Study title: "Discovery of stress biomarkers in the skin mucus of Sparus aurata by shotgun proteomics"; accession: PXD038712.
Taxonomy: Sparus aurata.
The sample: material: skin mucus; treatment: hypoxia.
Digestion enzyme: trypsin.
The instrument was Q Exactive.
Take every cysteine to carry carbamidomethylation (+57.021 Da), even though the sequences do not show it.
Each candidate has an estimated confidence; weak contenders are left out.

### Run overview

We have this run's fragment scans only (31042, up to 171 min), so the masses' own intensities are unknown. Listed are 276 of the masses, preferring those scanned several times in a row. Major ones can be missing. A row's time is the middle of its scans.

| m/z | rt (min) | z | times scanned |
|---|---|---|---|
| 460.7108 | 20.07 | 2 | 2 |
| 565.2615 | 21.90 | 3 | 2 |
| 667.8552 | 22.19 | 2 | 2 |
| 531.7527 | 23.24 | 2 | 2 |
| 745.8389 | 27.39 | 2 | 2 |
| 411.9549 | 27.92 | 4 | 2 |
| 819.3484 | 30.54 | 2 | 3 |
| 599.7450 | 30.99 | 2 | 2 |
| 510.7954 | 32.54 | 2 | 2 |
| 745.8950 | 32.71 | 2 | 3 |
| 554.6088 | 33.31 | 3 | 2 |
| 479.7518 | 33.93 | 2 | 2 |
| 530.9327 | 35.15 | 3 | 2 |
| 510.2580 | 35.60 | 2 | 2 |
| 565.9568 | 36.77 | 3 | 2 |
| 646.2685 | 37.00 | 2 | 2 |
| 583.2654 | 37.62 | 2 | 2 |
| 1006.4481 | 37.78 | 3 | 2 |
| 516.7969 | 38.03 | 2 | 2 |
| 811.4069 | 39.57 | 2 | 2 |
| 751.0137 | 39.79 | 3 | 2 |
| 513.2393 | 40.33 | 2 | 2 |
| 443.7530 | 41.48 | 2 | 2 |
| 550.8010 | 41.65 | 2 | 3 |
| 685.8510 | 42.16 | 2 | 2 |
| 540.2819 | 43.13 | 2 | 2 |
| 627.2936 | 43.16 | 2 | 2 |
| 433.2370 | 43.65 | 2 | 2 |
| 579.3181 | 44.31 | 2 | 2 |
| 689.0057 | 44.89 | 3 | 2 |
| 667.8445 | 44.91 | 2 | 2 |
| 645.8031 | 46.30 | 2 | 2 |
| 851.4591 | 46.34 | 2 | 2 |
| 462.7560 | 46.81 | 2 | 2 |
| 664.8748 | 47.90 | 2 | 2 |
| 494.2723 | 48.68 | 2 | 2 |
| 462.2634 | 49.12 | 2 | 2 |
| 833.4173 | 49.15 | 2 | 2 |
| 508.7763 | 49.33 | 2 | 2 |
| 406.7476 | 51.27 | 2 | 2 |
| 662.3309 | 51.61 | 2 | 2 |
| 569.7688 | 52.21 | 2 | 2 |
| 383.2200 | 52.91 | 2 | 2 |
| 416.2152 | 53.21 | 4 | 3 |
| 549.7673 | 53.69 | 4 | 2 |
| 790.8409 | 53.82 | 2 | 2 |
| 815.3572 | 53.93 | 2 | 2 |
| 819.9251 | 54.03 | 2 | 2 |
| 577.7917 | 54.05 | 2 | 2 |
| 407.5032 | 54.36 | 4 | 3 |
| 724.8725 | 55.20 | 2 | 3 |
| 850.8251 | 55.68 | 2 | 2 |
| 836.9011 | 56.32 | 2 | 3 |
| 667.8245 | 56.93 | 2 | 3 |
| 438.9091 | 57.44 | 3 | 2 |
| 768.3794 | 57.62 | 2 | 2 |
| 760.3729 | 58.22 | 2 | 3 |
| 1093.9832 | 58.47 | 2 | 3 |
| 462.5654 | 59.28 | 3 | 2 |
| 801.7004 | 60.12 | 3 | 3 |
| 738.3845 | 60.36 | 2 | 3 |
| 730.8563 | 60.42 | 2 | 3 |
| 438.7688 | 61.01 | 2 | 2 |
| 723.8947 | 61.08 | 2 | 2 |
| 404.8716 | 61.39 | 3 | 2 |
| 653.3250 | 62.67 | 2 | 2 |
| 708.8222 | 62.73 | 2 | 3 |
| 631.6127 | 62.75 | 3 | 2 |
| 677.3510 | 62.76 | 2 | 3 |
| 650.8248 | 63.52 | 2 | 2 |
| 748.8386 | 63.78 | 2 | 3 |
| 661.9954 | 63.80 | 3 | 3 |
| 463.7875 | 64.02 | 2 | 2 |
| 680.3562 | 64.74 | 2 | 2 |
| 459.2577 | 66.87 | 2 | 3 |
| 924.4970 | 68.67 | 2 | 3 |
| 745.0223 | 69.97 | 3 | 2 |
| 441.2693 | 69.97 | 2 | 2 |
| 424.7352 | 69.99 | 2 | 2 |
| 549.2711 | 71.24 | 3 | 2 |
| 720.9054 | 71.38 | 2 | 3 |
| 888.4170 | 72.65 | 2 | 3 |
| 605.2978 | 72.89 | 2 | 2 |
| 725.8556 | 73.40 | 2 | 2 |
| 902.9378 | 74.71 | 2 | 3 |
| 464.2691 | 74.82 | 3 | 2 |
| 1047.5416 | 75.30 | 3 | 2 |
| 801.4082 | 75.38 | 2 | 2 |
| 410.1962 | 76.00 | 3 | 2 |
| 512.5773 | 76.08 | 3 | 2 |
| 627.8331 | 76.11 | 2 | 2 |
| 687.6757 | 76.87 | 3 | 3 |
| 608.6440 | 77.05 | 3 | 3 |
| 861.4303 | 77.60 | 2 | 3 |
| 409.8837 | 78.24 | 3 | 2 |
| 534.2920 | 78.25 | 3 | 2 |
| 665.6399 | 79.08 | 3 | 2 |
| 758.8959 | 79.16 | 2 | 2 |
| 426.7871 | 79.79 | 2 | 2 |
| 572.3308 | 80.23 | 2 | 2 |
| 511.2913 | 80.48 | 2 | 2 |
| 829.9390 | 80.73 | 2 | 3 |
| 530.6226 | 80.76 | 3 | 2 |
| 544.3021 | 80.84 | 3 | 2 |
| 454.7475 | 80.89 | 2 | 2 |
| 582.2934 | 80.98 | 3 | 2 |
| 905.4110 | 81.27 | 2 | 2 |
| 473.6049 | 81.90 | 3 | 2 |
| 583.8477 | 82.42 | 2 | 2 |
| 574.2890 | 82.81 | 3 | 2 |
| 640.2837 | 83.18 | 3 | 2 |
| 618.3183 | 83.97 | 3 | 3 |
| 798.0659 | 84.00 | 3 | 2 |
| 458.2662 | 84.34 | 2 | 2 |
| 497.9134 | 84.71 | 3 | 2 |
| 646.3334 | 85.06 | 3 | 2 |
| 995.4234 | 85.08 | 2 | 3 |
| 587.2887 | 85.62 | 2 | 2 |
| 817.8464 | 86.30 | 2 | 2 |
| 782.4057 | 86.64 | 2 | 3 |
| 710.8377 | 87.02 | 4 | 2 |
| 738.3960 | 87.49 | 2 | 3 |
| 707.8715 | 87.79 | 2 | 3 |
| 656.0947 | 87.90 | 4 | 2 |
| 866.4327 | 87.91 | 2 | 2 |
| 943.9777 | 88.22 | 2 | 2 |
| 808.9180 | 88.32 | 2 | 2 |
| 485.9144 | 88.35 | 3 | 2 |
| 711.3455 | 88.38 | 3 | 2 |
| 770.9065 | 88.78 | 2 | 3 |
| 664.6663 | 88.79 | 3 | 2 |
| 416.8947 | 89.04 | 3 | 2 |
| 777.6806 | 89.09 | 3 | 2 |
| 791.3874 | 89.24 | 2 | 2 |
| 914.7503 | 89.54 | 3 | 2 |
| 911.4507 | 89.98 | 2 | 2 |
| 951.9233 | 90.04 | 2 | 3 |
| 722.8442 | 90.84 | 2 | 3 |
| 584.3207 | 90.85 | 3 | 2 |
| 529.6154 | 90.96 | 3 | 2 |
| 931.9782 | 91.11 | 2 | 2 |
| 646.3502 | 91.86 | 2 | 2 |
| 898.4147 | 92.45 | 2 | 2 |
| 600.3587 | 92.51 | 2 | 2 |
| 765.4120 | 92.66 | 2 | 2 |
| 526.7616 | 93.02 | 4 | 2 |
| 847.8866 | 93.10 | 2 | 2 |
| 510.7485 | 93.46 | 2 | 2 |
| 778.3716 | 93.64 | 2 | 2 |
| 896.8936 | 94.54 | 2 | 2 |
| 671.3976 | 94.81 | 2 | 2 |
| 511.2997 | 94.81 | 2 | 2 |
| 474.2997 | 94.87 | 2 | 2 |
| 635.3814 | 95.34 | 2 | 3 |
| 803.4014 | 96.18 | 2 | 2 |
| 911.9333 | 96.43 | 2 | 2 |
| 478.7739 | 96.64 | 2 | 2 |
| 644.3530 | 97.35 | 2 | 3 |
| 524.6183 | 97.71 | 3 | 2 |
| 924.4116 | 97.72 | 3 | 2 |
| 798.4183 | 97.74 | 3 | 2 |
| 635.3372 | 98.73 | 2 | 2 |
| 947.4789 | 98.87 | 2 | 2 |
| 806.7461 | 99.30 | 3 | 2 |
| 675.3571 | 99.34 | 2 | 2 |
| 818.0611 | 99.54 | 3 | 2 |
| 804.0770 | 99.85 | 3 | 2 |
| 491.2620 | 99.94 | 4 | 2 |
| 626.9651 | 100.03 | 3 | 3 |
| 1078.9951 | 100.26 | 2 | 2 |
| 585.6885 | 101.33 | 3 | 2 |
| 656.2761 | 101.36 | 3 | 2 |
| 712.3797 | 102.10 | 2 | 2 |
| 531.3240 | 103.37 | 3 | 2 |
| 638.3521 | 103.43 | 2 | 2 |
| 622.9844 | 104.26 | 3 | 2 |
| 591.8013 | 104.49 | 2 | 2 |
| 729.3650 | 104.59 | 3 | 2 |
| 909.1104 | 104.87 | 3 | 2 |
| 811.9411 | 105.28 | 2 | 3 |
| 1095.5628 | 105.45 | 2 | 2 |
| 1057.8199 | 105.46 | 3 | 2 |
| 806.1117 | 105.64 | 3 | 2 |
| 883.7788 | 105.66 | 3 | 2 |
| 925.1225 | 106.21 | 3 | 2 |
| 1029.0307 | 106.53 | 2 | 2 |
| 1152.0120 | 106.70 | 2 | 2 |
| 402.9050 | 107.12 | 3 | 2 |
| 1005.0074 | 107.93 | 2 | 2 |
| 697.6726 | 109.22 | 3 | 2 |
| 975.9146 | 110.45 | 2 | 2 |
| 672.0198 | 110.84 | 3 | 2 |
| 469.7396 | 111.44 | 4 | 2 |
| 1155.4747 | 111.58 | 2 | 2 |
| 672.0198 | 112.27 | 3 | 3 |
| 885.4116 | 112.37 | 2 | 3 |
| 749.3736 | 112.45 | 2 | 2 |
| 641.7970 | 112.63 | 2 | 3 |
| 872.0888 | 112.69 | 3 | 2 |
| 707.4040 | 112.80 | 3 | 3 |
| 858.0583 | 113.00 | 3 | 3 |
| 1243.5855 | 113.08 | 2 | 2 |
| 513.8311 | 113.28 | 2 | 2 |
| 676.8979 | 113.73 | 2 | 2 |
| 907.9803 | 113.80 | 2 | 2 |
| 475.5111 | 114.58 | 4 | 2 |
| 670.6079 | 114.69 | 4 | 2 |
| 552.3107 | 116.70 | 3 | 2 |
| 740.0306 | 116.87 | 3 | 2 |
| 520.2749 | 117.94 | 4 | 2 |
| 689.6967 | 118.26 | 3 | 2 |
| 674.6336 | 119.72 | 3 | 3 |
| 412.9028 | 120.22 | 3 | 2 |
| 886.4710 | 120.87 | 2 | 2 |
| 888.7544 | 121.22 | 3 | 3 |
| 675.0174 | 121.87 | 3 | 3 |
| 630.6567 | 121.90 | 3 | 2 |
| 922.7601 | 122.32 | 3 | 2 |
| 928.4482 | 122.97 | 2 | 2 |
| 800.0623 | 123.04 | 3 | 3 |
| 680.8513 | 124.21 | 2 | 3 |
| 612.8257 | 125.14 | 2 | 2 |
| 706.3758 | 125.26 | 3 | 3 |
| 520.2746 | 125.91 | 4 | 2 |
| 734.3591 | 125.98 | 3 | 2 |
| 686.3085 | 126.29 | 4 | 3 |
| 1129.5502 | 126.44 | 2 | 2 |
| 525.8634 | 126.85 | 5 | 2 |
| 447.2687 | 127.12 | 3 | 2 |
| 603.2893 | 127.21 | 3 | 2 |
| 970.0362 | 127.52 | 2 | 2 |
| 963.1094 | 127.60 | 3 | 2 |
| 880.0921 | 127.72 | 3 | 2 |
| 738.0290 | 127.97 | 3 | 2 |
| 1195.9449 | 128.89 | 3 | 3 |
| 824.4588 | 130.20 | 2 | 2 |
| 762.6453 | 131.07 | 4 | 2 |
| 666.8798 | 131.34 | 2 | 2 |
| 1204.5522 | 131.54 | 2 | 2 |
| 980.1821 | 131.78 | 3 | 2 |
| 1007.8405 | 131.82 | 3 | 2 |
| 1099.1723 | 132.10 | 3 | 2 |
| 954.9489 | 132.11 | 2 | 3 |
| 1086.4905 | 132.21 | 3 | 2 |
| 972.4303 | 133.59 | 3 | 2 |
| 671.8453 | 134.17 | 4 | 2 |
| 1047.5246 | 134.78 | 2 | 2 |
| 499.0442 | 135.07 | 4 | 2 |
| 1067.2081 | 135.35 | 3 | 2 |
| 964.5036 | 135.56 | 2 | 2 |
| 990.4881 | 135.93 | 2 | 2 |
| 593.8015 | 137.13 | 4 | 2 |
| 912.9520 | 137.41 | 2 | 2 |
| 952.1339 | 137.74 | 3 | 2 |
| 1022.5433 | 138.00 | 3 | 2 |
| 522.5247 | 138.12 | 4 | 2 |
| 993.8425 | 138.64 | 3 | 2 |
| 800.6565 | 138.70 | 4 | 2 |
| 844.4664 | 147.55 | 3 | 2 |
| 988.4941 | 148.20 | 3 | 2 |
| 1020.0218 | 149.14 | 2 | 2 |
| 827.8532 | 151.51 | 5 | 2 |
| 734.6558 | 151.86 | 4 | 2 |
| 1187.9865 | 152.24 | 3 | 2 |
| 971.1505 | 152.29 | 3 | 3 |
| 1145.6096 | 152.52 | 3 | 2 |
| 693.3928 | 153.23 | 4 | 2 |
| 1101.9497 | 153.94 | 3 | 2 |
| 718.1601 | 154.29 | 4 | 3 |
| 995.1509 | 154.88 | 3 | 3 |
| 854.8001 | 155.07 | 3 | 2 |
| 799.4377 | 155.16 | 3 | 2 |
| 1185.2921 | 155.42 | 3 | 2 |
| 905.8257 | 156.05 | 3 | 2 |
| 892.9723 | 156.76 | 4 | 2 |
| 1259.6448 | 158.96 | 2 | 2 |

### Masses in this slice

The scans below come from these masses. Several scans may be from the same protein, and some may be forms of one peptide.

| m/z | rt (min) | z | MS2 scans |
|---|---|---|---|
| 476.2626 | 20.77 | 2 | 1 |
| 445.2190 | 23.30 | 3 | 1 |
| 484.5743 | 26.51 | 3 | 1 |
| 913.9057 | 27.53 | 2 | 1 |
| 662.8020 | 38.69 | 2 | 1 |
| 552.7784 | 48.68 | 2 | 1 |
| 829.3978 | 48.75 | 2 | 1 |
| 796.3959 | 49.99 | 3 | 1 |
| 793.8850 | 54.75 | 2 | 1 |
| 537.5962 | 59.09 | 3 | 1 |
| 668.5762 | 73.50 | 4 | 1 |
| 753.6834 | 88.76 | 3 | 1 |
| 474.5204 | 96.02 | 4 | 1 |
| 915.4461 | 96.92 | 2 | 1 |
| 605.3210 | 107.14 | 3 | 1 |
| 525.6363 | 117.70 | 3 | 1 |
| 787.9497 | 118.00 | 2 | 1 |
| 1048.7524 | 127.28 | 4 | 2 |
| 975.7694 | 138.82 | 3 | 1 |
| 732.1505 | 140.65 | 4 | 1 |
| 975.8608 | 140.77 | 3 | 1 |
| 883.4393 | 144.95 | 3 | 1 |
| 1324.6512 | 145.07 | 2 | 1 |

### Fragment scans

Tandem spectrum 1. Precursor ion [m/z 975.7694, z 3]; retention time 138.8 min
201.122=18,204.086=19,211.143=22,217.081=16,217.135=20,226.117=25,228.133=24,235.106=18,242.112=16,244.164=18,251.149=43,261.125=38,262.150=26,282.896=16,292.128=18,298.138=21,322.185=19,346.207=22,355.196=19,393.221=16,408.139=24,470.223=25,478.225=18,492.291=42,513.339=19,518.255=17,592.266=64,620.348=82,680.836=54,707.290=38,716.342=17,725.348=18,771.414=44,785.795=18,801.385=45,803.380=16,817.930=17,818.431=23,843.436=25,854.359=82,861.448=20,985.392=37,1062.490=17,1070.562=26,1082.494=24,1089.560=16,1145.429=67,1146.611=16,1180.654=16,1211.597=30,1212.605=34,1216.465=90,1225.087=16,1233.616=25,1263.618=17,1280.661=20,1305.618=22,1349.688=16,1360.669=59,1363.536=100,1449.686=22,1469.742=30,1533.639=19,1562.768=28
Fragment matches:
201.122	int SL
217.081	int SE
226.117	int QP
228.133	int VQ
242.112	int PGS
251.149	b2
262.150	y2
322.185	b3
355.196	int PGSL
393.221	b4
470.223	int PGSLD
478.225	y4
492.291	b5
592.266	y5
620.348	b6
707.290	y6
716.342	b15-H2O 2+
725.348	b15 2+
843.436	b9-H2O
854.359	y7
861.448	b9
985.392	y8
1089.560	b11
1145.429	y9
1216.465	y10
1363.536	y11
1449.686	b15
1533.639	y13
1562.768	b16
Candidate sequences:
#1 IHAAVQPGSLDSESGIFACMFDNSESR - 0.90
Probably mixed in: LM[Oxidation]VDGNAIAVYQCMKPAEIPWGDAGAK/3 at m/z 974.47, with b2 261.125, y4 346.207, y6 518.255, y8 801.385, y12 1211.597

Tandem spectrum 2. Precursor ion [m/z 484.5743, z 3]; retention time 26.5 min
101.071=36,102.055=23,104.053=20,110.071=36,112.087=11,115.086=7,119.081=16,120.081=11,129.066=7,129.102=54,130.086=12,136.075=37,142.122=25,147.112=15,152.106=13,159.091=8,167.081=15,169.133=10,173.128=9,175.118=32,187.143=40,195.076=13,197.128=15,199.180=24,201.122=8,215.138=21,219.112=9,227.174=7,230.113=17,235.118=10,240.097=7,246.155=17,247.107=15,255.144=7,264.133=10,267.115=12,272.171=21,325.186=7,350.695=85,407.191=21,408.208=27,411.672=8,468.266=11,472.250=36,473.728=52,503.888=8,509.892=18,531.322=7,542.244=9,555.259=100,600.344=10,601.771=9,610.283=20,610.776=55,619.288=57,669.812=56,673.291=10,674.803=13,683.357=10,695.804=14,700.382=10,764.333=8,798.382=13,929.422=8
Fragment matches:
101.071	imm(Q)
104.053	imm(M)
112.087	imm(R-NH3)
136.075	imm(Y)
175.118	y1
187.143	a2
197.128	b2-H2O
215.138	b2
230.113	int TQ
255.144	y2-NH3
272.171	y2
325.186	b3-H2O
350.695	y6 2+
408.208	y7 2+
468.266	y4-NH3
473.728	y8 2+
555.259	y9 2+
610.283	y10-H2O 2+
610.776	y10-NH3 2+
619.288	y10 2+
669.812	y11 2+
683.357	y6-NH3
700.382	y6
798.382	y7-NH3
929.422	y8-NH3
Candidate sequences:
#1 LTQYMDSQGRPR - 0.99

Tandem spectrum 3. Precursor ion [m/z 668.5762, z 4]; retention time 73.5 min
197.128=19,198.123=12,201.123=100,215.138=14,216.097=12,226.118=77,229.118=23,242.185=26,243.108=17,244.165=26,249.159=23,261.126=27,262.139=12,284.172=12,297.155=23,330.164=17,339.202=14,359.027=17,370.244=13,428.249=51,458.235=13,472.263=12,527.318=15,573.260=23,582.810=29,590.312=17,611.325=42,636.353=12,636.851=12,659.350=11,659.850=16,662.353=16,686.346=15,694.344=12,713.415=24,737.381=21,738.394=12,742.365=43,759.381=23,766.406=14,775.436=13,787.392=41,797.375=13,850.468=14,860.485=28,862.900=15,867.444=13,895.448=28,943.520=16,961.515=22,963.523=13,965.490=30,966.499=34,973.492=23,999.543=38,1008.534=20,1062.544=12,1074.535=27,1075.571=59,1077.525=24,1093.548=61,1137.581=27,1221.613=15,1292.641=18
Fragment matches:
201.123	a2
229.118	b2
284.172	y2
297.155	int APQ
330.164	int TID
458.235	y4
573.260	y5
686.346	y6
759.381	y14 2+
787.392	y7
973.492	y9
1074.535	y10
1221.613	y11
1292.641	y12
Candidate sequences:
#1 DLNKPQEEEAPQAFTSVTIDSSHK - 0.90

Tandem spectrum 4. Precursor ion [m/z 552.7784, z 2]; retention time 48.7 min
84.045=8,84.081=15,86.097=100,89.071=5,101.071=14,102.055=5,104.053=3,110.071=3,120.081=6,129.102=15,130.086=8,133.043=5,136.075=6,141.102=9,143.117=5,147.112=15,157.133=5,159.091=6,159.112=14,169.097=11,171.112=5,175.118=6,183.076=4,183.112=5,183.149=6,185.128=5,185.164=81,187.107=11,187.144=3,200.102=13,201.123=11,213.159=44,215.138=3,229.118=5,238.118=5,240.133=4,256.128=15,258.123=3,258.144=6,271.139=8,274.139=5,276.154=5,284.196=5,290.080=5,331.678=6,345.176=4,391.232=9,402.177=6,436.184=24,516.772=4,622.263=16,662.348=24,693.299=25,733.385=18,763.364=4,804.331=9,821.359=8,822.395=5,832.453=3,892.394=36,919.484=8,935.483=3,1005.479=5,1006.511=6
Fragment matches:
84.045	imm(E-H2O)
84.081	imm(K-NH3)
86.097	imm(L/I)
101.071	imm(Q)
102.055	imm(E)
129.102	y1-H2O
130.086	y1-NH3
133.043	imm(C(cam))
147.112	y1
157.133	int LA-CO
159.091	imm(W)
185.128	int LA
185.164	a2
200.102	int AQ
213.159	b2
258.123	int AW
258.144	y2-H2O
271.139	int AQA
276.154	y2
284.196	b3
290.080	int CE
402.177	y6-H2O 2+
436.184	y3
622.263	y4
693.299	y5
804.331	y6-NH3
821.359	y6
892.394	y7
1005.479	y8
Candidate sequences:
#1 VLAQAWCEK - 0.99
Probably mixed in: VSSVAPSSPFK/2 at m/z 553.30, with b2 187.107, b3 274.139, y3 391.232, y6 662.348, y7 733.385, y8 832.453, y9 919.484, y10 1006.511

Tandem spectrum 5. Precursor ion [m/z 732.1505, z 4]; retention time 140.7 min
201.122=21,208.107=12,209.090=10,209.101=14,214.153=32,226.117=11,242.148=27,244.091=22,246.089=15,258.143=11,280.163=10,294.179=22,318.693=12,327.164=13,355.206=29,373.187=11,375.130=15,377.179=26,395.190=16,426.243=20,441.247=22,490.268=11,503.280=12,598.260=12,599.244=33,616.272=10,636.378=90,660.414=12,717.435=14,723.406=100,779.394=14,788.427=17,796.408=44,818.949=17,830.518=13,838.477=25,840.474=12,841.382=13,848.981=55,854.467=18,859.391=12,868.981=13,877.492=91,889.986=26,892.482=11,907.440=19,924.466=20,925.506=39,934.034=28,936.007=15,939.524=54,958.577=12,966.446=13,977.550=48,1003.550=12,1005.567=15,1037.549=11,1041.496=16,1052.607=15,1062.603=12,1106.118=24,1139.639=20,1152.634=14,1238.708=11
Fragment matches:
201.122	y2-NH3
209.101	int AH
214.153	a2
242.148	b2
244.091	int NE
246.089	int MN
258.143	int SGL
318.693	y6 2+
355.206	y3
373.187	b3
375.130	int MNE
426.243	y4
598.260	b5-H2O
599.244	b5-NH3
616.272	b5
636.378	y6
660.414	int PPRLPV
796.408	y7
840.474	y15-NH3 2+
841.382	b8-H2O
848.981	y15 2+
859.391	b8
868.981	y16-NH3 2+
877.492	y16 2+
907.440	y8-NH3
924.466	y8
934.034	y17 2+
936.007	b18-H2O 2+
977.550	y18 2+
1037.549	y9
1041.496	b10-H2O
1062.603	y20 2+
1106.118	y21 2+
Candidate sequences:
#1 QLMNEVSGLSLGPPRLPVIQCPLAHAK - 0.99

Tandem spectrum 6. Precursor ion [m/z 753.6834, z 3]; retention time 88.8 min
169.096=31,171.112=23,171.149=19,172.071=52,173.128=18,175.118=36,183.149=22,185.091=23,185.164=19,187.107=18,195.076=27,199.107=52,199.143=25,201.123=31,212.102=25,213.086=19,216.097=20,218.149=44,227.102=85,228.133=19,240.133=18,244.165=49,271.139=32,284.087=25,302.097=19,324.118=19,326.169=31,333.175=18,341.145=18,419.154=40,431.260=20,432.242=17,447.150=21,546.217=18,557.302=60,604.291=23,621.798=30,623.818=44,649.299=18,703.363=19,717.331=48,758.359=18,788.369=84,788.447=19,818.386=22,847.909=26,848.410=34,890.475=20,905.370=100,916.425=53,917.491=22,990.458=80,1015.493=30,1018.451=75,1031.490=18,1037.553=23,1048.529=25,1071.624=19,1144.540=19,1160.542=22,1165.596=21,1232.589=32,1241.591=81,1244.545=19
Fragment matches:
175.118	y1
326.169	int PEV
557.302	y5
717.331	y6
788.369	y7
905.370	b8
916.425	y8
990.458	a9
1015.493	y9
1018.451	b9
1144.540	y10
1241.591	y11
1244.545	b11
Candidate sequences:
#1 EGERDGFNIPEVQACPEVGR - 0.90

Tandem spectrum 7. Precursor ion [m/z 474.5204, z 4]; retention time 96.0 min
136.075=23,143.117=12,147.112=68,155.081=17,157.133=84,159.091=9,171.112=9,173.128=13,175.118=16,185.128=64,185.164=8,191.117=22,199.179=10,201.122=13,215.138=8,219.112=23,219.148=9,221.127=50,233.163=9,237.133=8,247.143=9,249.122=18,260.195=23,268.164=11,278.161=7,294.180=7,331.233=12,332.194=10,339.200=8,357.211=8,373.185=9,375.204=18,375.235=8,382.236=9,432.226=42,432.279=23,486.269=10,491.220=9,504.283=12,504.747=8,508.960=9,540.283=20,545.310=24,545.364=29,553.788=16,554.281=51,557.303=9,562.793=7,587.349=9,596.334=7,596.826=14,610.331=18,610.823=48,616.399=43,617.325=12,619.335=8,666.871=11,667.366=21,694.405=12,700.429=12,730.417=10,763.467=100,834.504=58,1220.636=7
Fragment matches:
136.075	imm(Y)
147.112	y1
268.164	int LGP
375.204	y3
375.235	y10 3+
432.226	y4
491.220	b4-NH3
504.747	b8-NH3 2+
508.960	y13 3+
545.310	y5
553.788	b9-H2O 2+
554.281	b9-NH3 2+
562.793	b9 2+
610.331	b10-H2O 2+
610.823	b10-NH3 2+
619.335	b10 2+
666.871	b11-H2O 2+
667.366	b11-NH3 2+
694.405	y12 2+
1220.636	b10-NH3
Candidate sequences:
#1 QEIHYTRPVIILGPMK - 0.99

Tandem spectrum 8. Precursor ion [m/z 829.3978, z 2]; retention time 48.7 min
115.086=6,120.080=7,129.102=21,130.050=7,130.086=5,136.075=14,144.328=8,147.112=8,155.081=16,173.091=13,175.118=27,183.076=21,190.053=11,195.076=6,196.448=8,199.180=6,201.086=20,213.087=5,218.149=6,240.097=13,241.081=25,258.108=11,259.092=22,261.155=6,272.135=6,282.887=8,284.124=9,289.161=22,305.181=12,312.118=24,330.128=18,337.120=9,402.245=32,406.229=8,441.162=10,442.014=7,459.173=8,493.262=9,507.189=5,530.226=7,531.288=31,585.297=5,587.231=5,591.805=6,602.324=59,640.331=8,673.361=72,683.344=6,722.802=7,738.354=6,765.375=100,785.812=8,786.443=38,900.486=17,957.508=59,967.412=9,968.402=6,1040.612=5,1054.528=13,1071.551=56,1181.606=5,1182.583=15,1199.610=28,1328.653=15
Fragment matches:
173.091	a2
175.118	y1
183.076	b2-H2O
201.086	b2
240.097	int EQ-H2O
241.081	int EE-H2O
258.108	int EQ
259.092	int EE
272.135	y2-NH3
289.161	y2
312.118	b3-H2O
330.128	b3
402.245	y3
441.162	b4-H2O
459.173	b4
531.288	y4
585.297	y5-NH3
587.231	b5
602.324	y5
673.361	y6
786.443	y7
900.486	y8
957.508	y9
967.412	b9-H2O
1054.528	y10-NH3
1071.551	y10
1181.606	y11-H2O
1182.583	y11-NH3
1199.610	y11
1328.653	y12
Candidate sequences:
#1 EAEEQNGNLAAEINR - 0.90

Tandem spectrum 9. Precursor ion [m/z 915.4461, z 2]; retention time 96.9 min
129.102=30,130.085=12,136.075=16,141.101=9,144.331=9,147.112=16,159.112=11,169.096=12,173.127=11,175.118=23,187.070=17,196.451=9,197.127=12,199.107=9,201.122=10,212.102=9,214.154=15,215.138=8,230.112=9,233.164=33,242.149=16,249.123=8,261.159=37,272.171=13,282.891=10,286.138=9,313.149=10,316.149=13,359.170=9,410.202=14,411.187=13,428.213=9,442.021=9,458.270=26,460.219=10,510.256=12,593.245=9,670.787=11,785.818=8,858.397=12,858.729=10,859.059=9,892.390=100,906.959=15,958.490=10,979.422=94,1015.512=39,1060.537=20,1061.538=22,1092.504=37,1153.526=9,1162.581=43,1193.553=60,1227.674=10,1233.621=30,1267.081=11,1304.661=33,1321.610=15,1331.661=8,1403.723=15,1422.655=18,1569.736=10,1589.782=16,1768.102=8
Fragment matches:
175.118	y1
233.164	a2
261.159	b2
286.138	int SPT
359.170	y3-NH3
593.245	y5
892.390	y8
979.422	y9
1092.504	y10
1193.553	y11
1321.610	y12
1422.655	y13
1569.736	y14
Candidate sequences:
#1 IFFTQTLSPTTCGNSR - 0.99

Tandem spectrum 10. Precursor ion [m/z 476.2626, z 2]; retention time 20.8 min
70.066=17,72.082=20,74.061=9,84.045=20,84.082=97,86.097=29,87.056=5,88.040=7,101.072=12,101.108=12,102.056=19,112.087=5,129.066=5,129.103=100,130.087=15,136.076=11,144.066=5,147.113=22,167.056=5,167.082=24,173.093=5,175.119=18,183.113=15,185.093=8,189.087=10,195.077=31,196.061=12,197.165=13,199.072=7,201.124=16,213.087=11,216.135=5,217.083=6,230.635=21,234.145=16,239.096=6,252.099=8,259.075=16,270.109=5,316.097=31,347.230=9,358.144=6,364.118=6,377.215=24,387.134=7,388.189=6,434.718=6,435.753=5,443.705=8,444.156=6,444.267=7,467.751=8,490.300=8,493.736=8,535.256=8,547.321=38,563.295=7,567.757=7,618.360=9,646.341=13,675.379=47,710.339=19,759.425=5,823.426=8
Fragment matches:
74.061	imm(T)
84.082	imm(K-NH3)
86.097	imm(L/I)
88.040	imm(D)
101.108	a1
129.103	y1-H2O
130.087	y1-NH3
147.113	y1
216.135	y2-H2O
234.145	y2
347.230	y3
444.267	precursor-CH4SO 2+
467.751	precursor-NH3 2+
646.341	y6-CH4SO
710.339	y6
759.425	y7-CH4SO
823.426	y7
Candidate sequences:
#1 KITM[Oxidation]DISK - 0.85

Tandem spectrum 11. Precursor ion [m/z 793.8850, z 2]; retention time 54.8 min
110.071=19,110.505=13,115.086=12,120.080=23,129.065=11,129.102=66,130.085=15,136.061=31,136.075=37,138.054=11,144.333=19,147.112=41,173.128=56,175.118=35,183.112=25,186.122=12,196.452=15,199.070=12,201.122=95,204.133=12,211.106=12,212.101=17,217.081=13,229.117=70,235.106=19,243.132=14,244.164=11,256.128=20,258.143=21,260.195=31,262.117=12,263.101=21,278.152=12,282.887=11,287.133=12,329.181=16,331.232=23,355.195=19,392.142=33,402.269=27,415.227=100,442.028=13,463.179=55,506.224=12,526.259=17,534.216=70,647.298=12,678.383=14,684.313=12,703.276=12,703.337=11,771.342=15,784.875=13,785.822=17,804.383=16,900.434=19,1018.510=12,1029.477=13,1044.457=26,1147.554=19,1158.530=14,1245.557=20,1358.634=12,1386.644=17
Fragment matches:
129.102	y1-H2O
130.085	y1-NH3
147.112	y1
186.122	y2-H2O
201.122	a2
204.133	y2
211.106	b2-H2O
229.117	b2
415.227	y4
526.259	y5-NH3
784.875	precursor-H2O 2+
900.434	y8
1029.477	y9
1044.457	b9
1158.530	y10
1245.557	y11
1358.634	y12
Candidate sequences:
#1 EVLSEEDELQPNGK - 0.90

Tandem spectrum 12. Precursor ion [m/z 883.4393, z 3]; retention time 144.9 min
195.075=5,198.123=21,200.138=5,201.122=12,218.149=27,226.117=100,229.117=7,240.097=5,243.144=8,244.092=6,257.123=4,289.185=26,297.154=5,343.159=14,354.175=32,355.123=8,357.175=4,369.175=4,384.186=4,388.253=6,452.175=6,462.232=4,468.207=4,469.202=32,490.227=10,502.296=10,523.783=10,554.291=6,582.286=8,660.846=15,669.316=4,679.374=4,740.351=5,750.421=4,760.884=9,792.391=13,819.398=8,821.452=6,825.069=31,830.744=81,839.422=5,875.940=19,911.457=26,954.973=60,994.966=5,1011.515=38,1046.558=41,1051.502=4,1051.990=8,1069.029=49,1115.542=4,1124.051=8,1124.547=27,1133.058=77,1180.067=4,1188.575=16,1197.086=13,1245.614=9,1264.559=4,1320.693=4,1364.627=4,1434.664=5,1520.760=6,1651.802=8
Fragment matches:
384.186	b5
554.291	a7
582.286	b7
760.884	b16 2+
792.391	b9-H2O
830.744	y25 3+
1124.051	y22-H2O 2+
1124.547	y22-NH3 2+
1133.058	y22 2+
1245.614	y25 2+
1520.760	b16
Candidate sequences:
#1 ASAGPPTEVQGLQGRASAGPPTEEQGR - 0.60

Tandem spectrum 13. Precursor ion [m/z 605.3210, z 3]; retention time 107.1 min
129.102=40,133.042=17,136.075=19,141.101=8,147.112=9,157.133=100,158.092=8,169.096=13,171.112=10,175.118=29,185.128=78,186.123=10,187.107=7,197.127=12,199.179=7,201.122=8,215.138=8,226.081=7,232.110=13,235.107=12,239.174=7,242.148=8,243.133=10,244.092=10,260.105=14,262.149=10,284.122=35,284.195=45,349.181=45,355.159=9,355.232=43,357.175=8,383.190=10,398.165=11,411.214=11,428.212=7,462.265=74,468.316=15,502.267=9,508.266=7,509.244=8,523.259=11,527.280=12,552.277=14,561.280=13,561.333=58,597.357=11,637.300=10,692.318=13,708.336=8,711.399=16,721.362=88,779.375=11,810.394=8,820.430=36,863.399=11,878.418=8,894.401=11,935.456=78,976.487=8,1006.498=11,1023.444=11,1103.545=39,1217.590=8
Fragment matches:
133.042	imm(C(cam))
141.101	int PA-CO
157.133	a2
158.092	y1-NH3
169.096	int PA
171.112	int VA
175.118	y1
185.128	b2
201.122	int IS
215.138	int IE-CO
226.081	int EN-H2O
232.110	int VC-CO
243.133	int IE
244.092	int EN
260.105	int VC
262.149	y2
284.122	int PAD
284.195	b3
349.181	y3
355.232	b4
357.175	int IEN
383.190	int PADV
398.165	int NPAD
428.212	int AIEN
462.265	y4
468.316	b5
552.277	y10 2+
561.333	y5
597.357	b6
711.399	b7
721.362	y6
820.430	y7
935.456	y8
1006.498	y9
1103.545	y10
1217.590	y11
Candidate sequences:
#1 AIVAIENPADVCVISSR - 0.99
Probably mixed in: QLFHPEQLITGKEDAANNYAR/4 at m/z 604.56, with b2 242.148, y4 523.259, y5 637.300, y6 708.336, y7 779.375, y8 894.401, y9 1023.444

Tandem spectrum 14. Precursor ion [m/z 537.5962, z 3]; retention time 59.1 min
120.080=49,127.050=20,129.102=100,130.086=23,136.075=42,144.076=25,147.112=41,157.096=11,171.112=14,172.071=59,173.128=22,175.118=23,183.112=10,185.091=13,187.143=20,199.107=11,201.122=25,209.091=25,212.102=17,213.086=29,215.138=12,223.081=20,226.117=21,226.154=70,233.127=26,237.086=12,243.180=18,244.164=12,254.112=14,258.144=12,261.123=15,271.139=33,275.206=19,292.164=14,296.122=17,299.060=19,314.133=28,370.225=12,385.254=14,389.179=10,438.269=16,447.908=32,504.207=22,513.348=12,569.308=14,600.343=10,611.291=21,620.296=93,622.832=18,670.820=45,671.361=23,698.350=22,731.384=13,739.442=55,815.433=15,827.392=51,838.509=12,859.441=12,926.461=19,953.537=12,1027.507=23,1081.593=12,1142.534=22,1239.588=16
Fragment matches:
129.102	y1-H2O
130.086	y1-NH3
136.075	imm(Y)
144.076	a2
147.112	y1
172.071	b2
254.112	b3-NH3
258.144	int GVT
271.139	b3
275.206	y2
296.122	int TPD-H2O
314.133	int TPD
438.269	y3
569.308	y4
611.291	y10-H2O 2+
620.296	y10 2+
670.820	y11 2+
698.350	y5
827.392	y6
926.461	y7
1027.507	y8
1142.534	y9
1239.588	y10
Candidate sequences:
#1 NGVTPDTVEEMYKK - 0.75
#2 NGVTPDSIEEMYKK - 0.25

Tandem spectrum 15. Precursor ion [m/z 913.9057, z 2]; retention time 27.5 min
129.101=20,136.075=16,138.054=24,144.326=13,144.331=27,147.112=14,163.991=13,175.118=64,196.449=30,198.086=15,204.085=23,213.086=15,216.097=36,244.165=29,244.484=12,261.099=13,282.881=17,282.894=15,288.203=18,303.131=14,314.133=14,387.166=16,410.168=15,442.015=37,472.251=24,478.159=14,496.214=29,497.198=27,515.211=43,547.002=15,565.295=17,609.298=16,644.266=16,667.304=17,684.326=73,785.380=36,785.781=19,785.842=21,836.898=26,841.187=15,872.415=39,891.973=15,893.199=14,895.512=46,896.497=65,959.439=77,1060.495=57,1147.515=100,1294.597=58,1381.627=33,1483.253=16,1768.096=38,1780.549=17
Fragment matches:
129.101	y1-H2O
147.112	y1
198.086	int TN-H2O
213.086	b2-H2O
216.097	int TN
244.165	y2
303.131	int TNS
314.133	b3-H2O
472.251	y4
515.211	b5-H2O
667.304	y6-NH3
684.326	y6
785.380	y7
872.415	y8
959.439	y9
1060.495	y10
1147.515	y11
1294.597	y12
1381.627	y13
Candidate sequences:
#1 ETTNSFSTSSTPDNNPK - 0.99

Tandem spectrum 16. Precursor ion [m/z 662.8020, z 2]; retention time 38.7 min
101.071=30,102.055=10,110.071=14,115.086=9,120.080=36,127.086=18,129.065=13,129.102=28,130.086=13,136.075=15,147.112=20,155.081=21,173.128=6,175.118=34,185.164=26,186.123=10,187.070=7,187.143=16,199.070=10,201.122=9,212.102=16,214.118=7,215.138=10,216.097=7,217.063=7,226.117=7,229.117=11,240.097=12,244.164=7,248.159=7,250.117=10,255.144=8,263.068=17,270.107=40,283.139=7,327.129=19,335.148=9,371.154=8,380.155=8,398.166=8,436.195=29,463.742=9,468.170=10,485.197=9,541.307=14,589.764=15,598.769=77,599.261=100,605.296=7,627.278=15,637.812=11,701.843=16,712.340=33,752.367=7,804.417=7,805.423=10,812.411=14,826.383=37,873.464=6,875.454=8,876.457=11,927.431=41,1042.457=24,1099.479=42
Fragment matches:
101.071	a2
127.086	int GP-CO
129.065	b2
136.075	imm(Y)
155.081	int GP
175.118	y1
212.102	int GPG
216.097	int TN
226.117	b3
255.144	a4
270.107	int PGD
283.139	b4
327.129	int GPGD
335.148	y2
371.154	int PGDT
380.155	b5-H2O
398.166	b5
436.195	y3
485.197	int PGDTN
589.764	y10-H2O 2+
598.769	y10 2+
599.261	y4
627.278	y11 2+
712.340	y5
826.383	y6
927.431	y7
1042.457	y8
1099.479	y9
Candidate sequences:
#1 AGPGDTNIYTCR - 0.99

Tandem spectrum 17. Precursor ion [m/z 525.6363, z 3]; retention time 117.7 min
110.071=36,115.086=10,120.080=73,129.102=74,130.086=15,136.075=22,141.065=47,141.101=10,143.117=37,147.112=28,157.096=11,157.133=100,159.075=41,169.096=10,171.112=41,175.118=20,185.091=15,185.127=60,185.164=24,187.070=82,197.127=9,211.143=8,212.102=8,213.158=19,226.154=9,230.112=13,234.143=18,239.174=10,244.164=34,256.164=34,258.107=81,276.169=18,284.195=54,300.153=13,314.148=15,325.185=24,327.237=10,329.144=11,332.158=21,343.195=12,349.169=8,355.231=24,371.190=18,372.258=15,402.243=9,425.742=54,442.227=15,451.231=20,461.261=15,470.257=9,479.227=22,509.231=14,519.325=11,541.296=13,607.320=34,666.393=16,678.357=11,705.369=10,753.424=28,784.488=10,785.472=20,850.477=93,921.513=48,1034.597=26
Fragment matches:
120.080	imm(F)
129.102	y1-H2O
130.086	y1-NH3
141.101	int AP-CO
143.117	int AV-CO
147.112	y1
157.096	int PS-CO
157.133	int AI-CO
159.075	a2
169.096	int AP
171.112	int AV
185.091	int PS
185.127	int AI
185.164	int VI-CO
187.070	b2
213.158	int VI
226.154	y2-H2O
230.112	a3
244.164	y2
256.164	int AIA
258.107	b3
276.169	int FK
284.195	int IAV
300.153	int DAI
314.148	int PSF-H2O
325.185	y5-NH3 2+
332.158	int PSF
343.195	a4
355.231	y3-NH3
371.190	b4
372.258	y3
425.742	y7 2+
442.227	b5
461.261	y8 2+
479.227	int PSFF
519.325	y4
541.296	b6
607.320	int PSFFK
666.393	y5
753.424	y6
850.477	y7
921.513	y8
1034.597	y9
Candidate sequences:
#1 ADAIAVIAPSFFKPK - 0.99

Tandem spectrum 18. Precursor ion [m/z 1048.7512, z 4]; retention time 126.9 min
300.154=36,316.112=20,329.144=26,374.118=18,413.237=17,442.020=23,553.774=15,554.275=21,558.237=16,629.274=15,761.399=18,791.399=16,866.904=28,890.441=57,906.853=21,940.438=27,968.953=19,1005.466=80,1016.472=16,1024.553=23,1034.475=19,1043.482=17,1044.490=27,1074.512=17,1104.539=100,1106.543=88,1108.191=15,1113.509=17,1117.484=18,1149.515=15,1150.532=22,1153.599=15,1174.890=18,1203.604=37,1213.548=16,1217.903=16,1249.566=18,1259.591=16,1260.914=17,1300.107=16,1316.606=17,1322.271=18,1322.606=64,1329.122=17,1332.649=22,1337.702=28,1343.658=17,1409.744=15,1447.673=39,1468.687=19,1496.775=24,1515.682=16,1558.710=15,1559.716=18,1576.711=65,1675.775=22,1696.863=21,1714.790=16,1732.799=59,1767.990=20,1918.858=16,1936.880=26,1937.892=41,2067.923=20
Fragment matches:
300.154	int IGE
316.112	int GEE
329.144	int EAQ
374.118	int EDE
413.237	b4
761.399	y6
866.904	y15 2+
890.441	y7
940.438	y16 2+
968.953	y17 2+
1005.466	y8
1034.475	y18 2+
1044.490	precursor-NH3 4+
1074.512	y30 3+
1104.539	y9
1108.191	y31 3+
1149.515	y20 2+
1203.604	y10
1213.548	y21 2+
1300.107	b26-NH3 2+
1322.606	y37 3+
1332.649	y11
1343.658	b13
1447.673	y12
1558.710	y13-H2O
1559.716	y13-H2O isotope
1576.711	y13
1675.775	y14
1714.790	y15-H2O
1732.799	y15
1918.858	y17-H2O
1936.880	y17
1937.892	y17 isotope
2067.923	y18
Candidate sequences:
#1 LIGEEEAQTSAGR[Deamidated]PAALAQTEMGFGVEDEVVDEDEELKK - 0.80
#2 LIGEEEAQTSAGRPAALAQTEMGFGVEDEVVDEDEELKK with an M+1 precursor - 0.15

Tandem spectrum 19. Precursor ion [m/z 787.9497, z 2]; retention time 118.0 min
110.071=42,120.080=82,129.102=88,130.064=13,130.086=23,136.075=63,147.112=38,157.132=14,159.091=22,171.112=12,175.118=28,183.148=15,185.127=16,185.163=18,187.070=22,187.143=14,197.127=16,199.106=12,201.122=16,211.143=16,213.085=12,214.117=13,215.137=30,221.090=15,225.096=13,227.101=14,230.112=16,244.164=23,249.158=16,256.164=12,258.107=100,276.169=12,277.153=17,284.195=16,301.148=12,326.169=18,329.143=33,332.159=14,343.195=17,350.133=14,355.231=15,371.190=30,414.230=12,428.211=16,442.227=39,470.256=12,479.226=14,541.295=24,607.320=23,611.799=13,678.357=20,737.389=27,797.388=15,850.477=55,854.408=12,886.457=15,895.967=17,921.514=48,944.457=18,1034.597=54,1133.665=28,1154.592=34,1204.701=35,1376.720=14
The same neutral mass as scan 17, in a different charge state and at about the same time. Recurring here: scan 17's b4, b5, b6, y1, y2, y7, y8 and y9.
Fragment matches:
120.080	imm(F)
129.102	y1-H2O
130.086	y1-NH3
147.112	y1
157.132	int AI-CO
171.112	int AV
185.127	int AI
187.070	b2
230.112	a3
244.164	y2
256.164	int AIA
258.107	b3
276.169	int FK
284.195	int IAV
332.159	int PSF
343.195	a4
355.231	y3-NH3
371.190	b4
414.230	a5
442.227	b5
479.226	int PSFF
541.295	b6
607.320	int PSFFK
850.477	y7
921.514	y8
1034.597	y9
1133.665	y10
1204.701	y11
Candidate sequences:
#1 ADAIAVIAPSFFKPK - 0.99

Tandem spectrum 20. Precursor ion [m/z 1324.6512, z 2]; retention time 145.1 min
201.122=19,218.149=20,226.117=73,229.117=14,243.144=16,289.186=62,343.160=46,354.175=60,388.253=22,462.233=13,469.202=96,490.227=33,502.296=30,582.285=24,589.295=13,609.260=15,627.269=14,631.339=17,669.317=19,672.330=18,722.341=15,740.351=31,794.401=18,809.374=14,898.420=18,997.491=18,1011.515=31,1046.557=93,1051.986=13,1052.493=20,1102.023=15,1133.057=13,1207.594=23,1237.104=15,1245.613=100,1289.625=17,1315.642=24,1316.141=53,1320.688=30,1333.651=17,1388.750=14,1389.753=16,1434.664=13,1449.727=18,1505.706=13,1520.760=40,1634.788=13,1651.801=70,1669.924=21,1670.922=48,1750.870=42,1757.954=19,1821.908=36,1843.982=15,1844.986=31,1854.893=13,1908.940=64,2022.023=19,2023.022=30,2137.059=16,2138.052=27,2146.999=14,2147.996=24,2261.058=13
Fragment matches:
582.285	b7
1133.057	y22 2+
1237.104	y25-NH3 2+
1245.613	y25 2+
1315.642	precursor-H2O 2+
1316.141	precursor-NH3 2+
1449.727	b15
1520.760	b16
Candidate sequences:
#1 ASAGPPTEVQGLQGRASAGPPTEEQGR - 0.60
Probably mixed in: DLNFVTISSPLATQIPQAAGAAYAVK/2 at m/z 1323.71, with b2 229.117, b3 343.160, b4 490.227, b5 589.295, y11 1046.557, y14 1388.750, y17 1669.924, y19 1843.982

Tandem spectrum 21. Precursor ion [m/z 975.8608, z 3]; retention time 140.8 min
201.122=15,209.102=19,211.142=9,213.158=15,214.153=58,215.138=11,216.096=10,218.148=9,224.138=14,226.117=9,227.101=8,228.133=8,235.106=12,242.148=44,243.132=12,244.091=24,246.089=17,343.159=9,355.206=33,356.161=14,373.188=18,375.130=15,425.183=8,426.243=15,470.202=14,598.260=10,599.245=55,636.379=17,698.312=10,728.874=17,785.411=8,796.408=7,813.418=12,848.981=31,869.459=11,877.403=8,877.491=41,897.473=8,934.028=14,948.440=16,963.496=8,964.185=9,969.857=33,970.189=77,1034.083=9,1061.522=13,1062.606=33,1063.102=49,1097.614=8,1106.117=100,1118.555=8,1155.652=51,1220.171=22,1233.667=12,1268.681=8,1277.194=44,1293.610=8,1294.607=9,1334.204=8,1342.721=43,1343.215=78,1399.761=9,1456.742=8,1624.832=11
Same neutral mass as scan 5, at another charge and at about the same time. Shared peaks include scan 5's y4, y6, y7, y15 2+, y16 2+, y17 2+, y20 2+ and y21 2+.
Fragment matches:
201.122	y2-NH3
209.102	int AH
211.142	int LP
213.158	int VI
214.153	a2
216.096	int NE-CO
218.148	y2
224.138	b2-H2O
242.148	b2
244.091	int NE
246.089	int MN
343.159	int NEV
355.206	y3
356.161	b3-NH3
373.188	b3
375.130	int MNE
426.243	y4
470.202	b4-NH3
598.260	b5-H2O
599.245	b5-NH3
636.379	y6
698.312	b6-NH3
796.408	y7
848.981	y15 2+
877.491	y16 2+
934.028	y17 2+
969.857	precursor-H2O 3+
970.189	precursor-NH3 3+
1034.083	y19 2+
1062.606	y20 2+
1063.102	y20 2+ isotope
1097.614	y21-NH3 2+
1106.117	y21 2+
1155.652	y22 2+
1220.171	y23 2+
1233.667	y11
1268.681	y24-NH3 2+
1277.194	y24 2+
1334.204	y25-NH3 2+
1342.721	y25 2+
1343.215	y25 2+ isotope
Candidate sequences:
#1 QLMNEVSGLSLGPPRLPVIQCPLAHAK - 0.99

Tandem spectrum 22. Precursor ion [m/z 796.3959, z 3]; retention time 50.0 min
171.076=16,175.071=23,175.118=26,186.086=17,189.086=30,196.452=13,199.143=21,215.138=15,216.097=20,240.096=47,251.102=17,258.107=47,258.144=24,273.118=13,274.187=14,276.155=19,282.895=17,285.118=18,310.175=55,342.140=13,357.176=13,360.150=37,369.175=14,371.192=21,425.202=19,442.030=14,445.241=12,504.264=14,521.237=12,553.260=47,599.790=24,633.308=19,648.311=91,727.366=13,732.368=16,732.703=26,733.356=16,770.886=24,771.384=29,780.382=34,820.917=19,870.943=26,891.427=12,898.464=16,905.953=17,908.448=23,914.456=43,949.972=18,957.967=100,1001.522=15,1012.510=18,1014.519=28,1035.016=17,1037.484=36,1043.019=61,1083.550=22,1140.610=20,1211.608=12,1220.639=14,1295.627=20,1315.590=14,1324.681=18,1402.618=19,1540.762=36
Fragment matches:
175.071	b2
258.144	y2-H2O
273.118	int SQG
276.155	y2
285.118	b3-H2O
342.140	b4-H2O
360.150	b4
371.192	int ELQ
504.264	y4
633.308	y5
727.366	y12 2+
770.886	y13 2+
771.384	y13 2+ isotope
870.943	y15 2+
898.464	y7
905.953	y16-NH3 2+
914.456	y16 2+
957.967	y17 2+
1012.510	y8
1014.519	y18 2+
1043.019	y19 2+
1083.550	y9
1211.608	y10
1324.681	y11
1540.762	y13
Candidate sequences:
#1 SSQGLSSTVSELQANHKEEVEK - 0.99

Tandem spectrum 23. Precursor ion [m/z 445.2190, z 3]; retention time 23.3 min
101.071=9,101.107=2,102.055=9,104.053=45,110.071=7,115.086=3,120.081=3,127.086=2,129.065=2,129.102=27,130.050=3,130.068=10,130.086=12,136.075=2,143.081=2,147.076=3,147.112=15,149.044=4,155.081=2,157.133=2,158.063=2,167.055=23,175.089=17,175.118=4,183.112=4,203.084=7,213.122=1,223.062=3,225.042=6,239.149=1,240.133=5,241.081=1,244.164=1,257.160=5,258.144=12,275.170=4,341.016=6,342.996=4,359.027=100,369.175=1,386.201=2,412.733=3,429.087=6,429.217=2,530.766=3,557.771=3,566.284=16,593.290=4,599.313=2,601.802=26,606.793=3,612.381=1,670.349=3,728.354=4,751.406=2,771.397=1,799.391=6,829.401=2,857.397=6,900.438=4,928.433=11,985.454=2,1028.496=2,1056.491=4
Fragment matches:
101.071	imm(Q)
101.107	imm(K)
102.055	imm(E)
104.053	imm(M)
129.102	y1-H2O
130.086	y1-NH3
147.112	y1
175.089	a2
203.084	b2
257.160	y2-H2O
258.144	y2-NH3
275.170	y2
386.201	y3-H2O
530.766	y8 2+
557.771	y9-NH3 2+
566.284	y9 2+
593.290	y10-NH3 2+
601.802	y10 2+
Candidate sequences:
#1 MAALREEEEQK - 0.99

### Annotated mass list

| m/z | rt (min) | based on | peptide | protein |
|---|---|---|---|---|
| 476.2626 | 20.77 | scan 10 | KITM[Oxidation]DISK | Galectin (A0A671TPT3) |
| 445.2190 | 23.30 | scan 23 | MAALREEEEQK | Tripartite motif containing 35-12 (A0A671W8I7) |
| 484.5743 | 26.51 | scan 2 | LTQYMDSQGRPR | camk2g2 |
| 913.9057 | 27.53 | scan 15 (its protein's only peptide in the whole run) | ETTNSFSTSSTPDNNPK | TXNDC16 (rests on one peptide) |
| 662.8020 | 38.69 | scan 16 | AGPGDTNIYTCR | mylk5 |
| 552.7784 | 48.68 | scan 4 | VLAQAWCEK | npl |
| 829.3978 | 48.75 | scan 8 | EAEEQNGNLAAEINR | GOLGA4 |
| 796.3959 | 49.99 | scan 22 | SSQGLSSTVSELQANHKEEVEK | GOLGA4 |
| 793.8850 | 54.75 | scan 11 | EVLSEEDELQPNGK | ACSL3 |
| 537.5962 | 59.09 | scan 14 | NGVTPDTVEEMYKK (uncertain) | RPL5, if the peptide is right |
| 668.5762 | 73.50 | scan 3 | DLNKPQEEEAPQAFTSVTIDSSHK | mylk5 |
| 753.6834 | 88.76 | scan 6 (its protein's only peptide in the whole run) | EGERDGFNIPEVQACPEVGR | cyldl (rests on one peptide) |
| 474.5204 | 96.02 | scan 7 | QEIHYTRPVIILGPMK | DLG3 |
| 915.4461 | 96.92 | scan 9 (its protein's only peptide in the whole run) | IFFTQTLSPTTCGNSR | Fish-egg lectin-like (A0A671YQ37) (rests on one peptide) |
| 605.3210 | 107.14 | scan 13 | AIVAIENPADVCVISSR | rpsa |
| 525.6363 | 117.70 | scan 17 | ADAIAVIAPSFFKPK | npl |
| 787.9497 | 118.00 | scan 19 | ADAIAVIAPSFFKPK | npl |
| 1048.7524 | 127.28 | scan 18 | LIGEEEAQTSAGR[Deamidated]PAALAQTEMGFGVEDEVVDEDEELKK (modification uncertain) | ATXN3 |
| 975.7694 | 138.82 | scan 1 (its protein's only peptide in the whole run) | IHAAVQPGSLDSESGIFACMFDNSESR | PLRG1 (rests on one peptide) |
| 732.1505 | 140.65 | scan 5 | QLMNEVSGLSLGPPRLPVIQCPLAHAK | npl |
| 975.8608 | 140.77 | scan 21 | QLMNEVSGLSLGPPRLPVIQCPLAHAK | npl |
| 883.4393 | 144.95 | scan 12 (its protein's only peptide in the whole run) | ASAGPPTEVQGLQGRASAGPPTEEQGR (uncertain) | Uncharacterized protein (A0A671X6J1), if the peptide is right (rests on one peptide) |
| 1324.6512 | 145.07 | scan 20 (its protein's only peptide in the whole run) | ASAGPPTEVQGLQGRASAGPPTEEQGR (uncertain) | Uncharacterized protein (A0A671X6J1), if the peptide is right (rests on one peptide) |

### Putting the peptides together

- Scans 3 and 16: 2 peptides of Myosin, light chain kinase 5 (mylk5, A0A671XSJ6). These scans cover residues 413-436 and 840-851 of its 869 residues.
- Scans 4, 5, 17, 19 and 21: 3 peptides of N-acetylneuraminate lyase (npl, A0A671X4G8). These scans cover residues 69-77, 109-123 and 271-297 of its 310 residues.
- Scans 8 and 22: 2 peptides of Golgin A4 (GOLGA4, A0A671YR02). These scans cover residues 1022-1043 and 1682-1696 of its 2044 residues.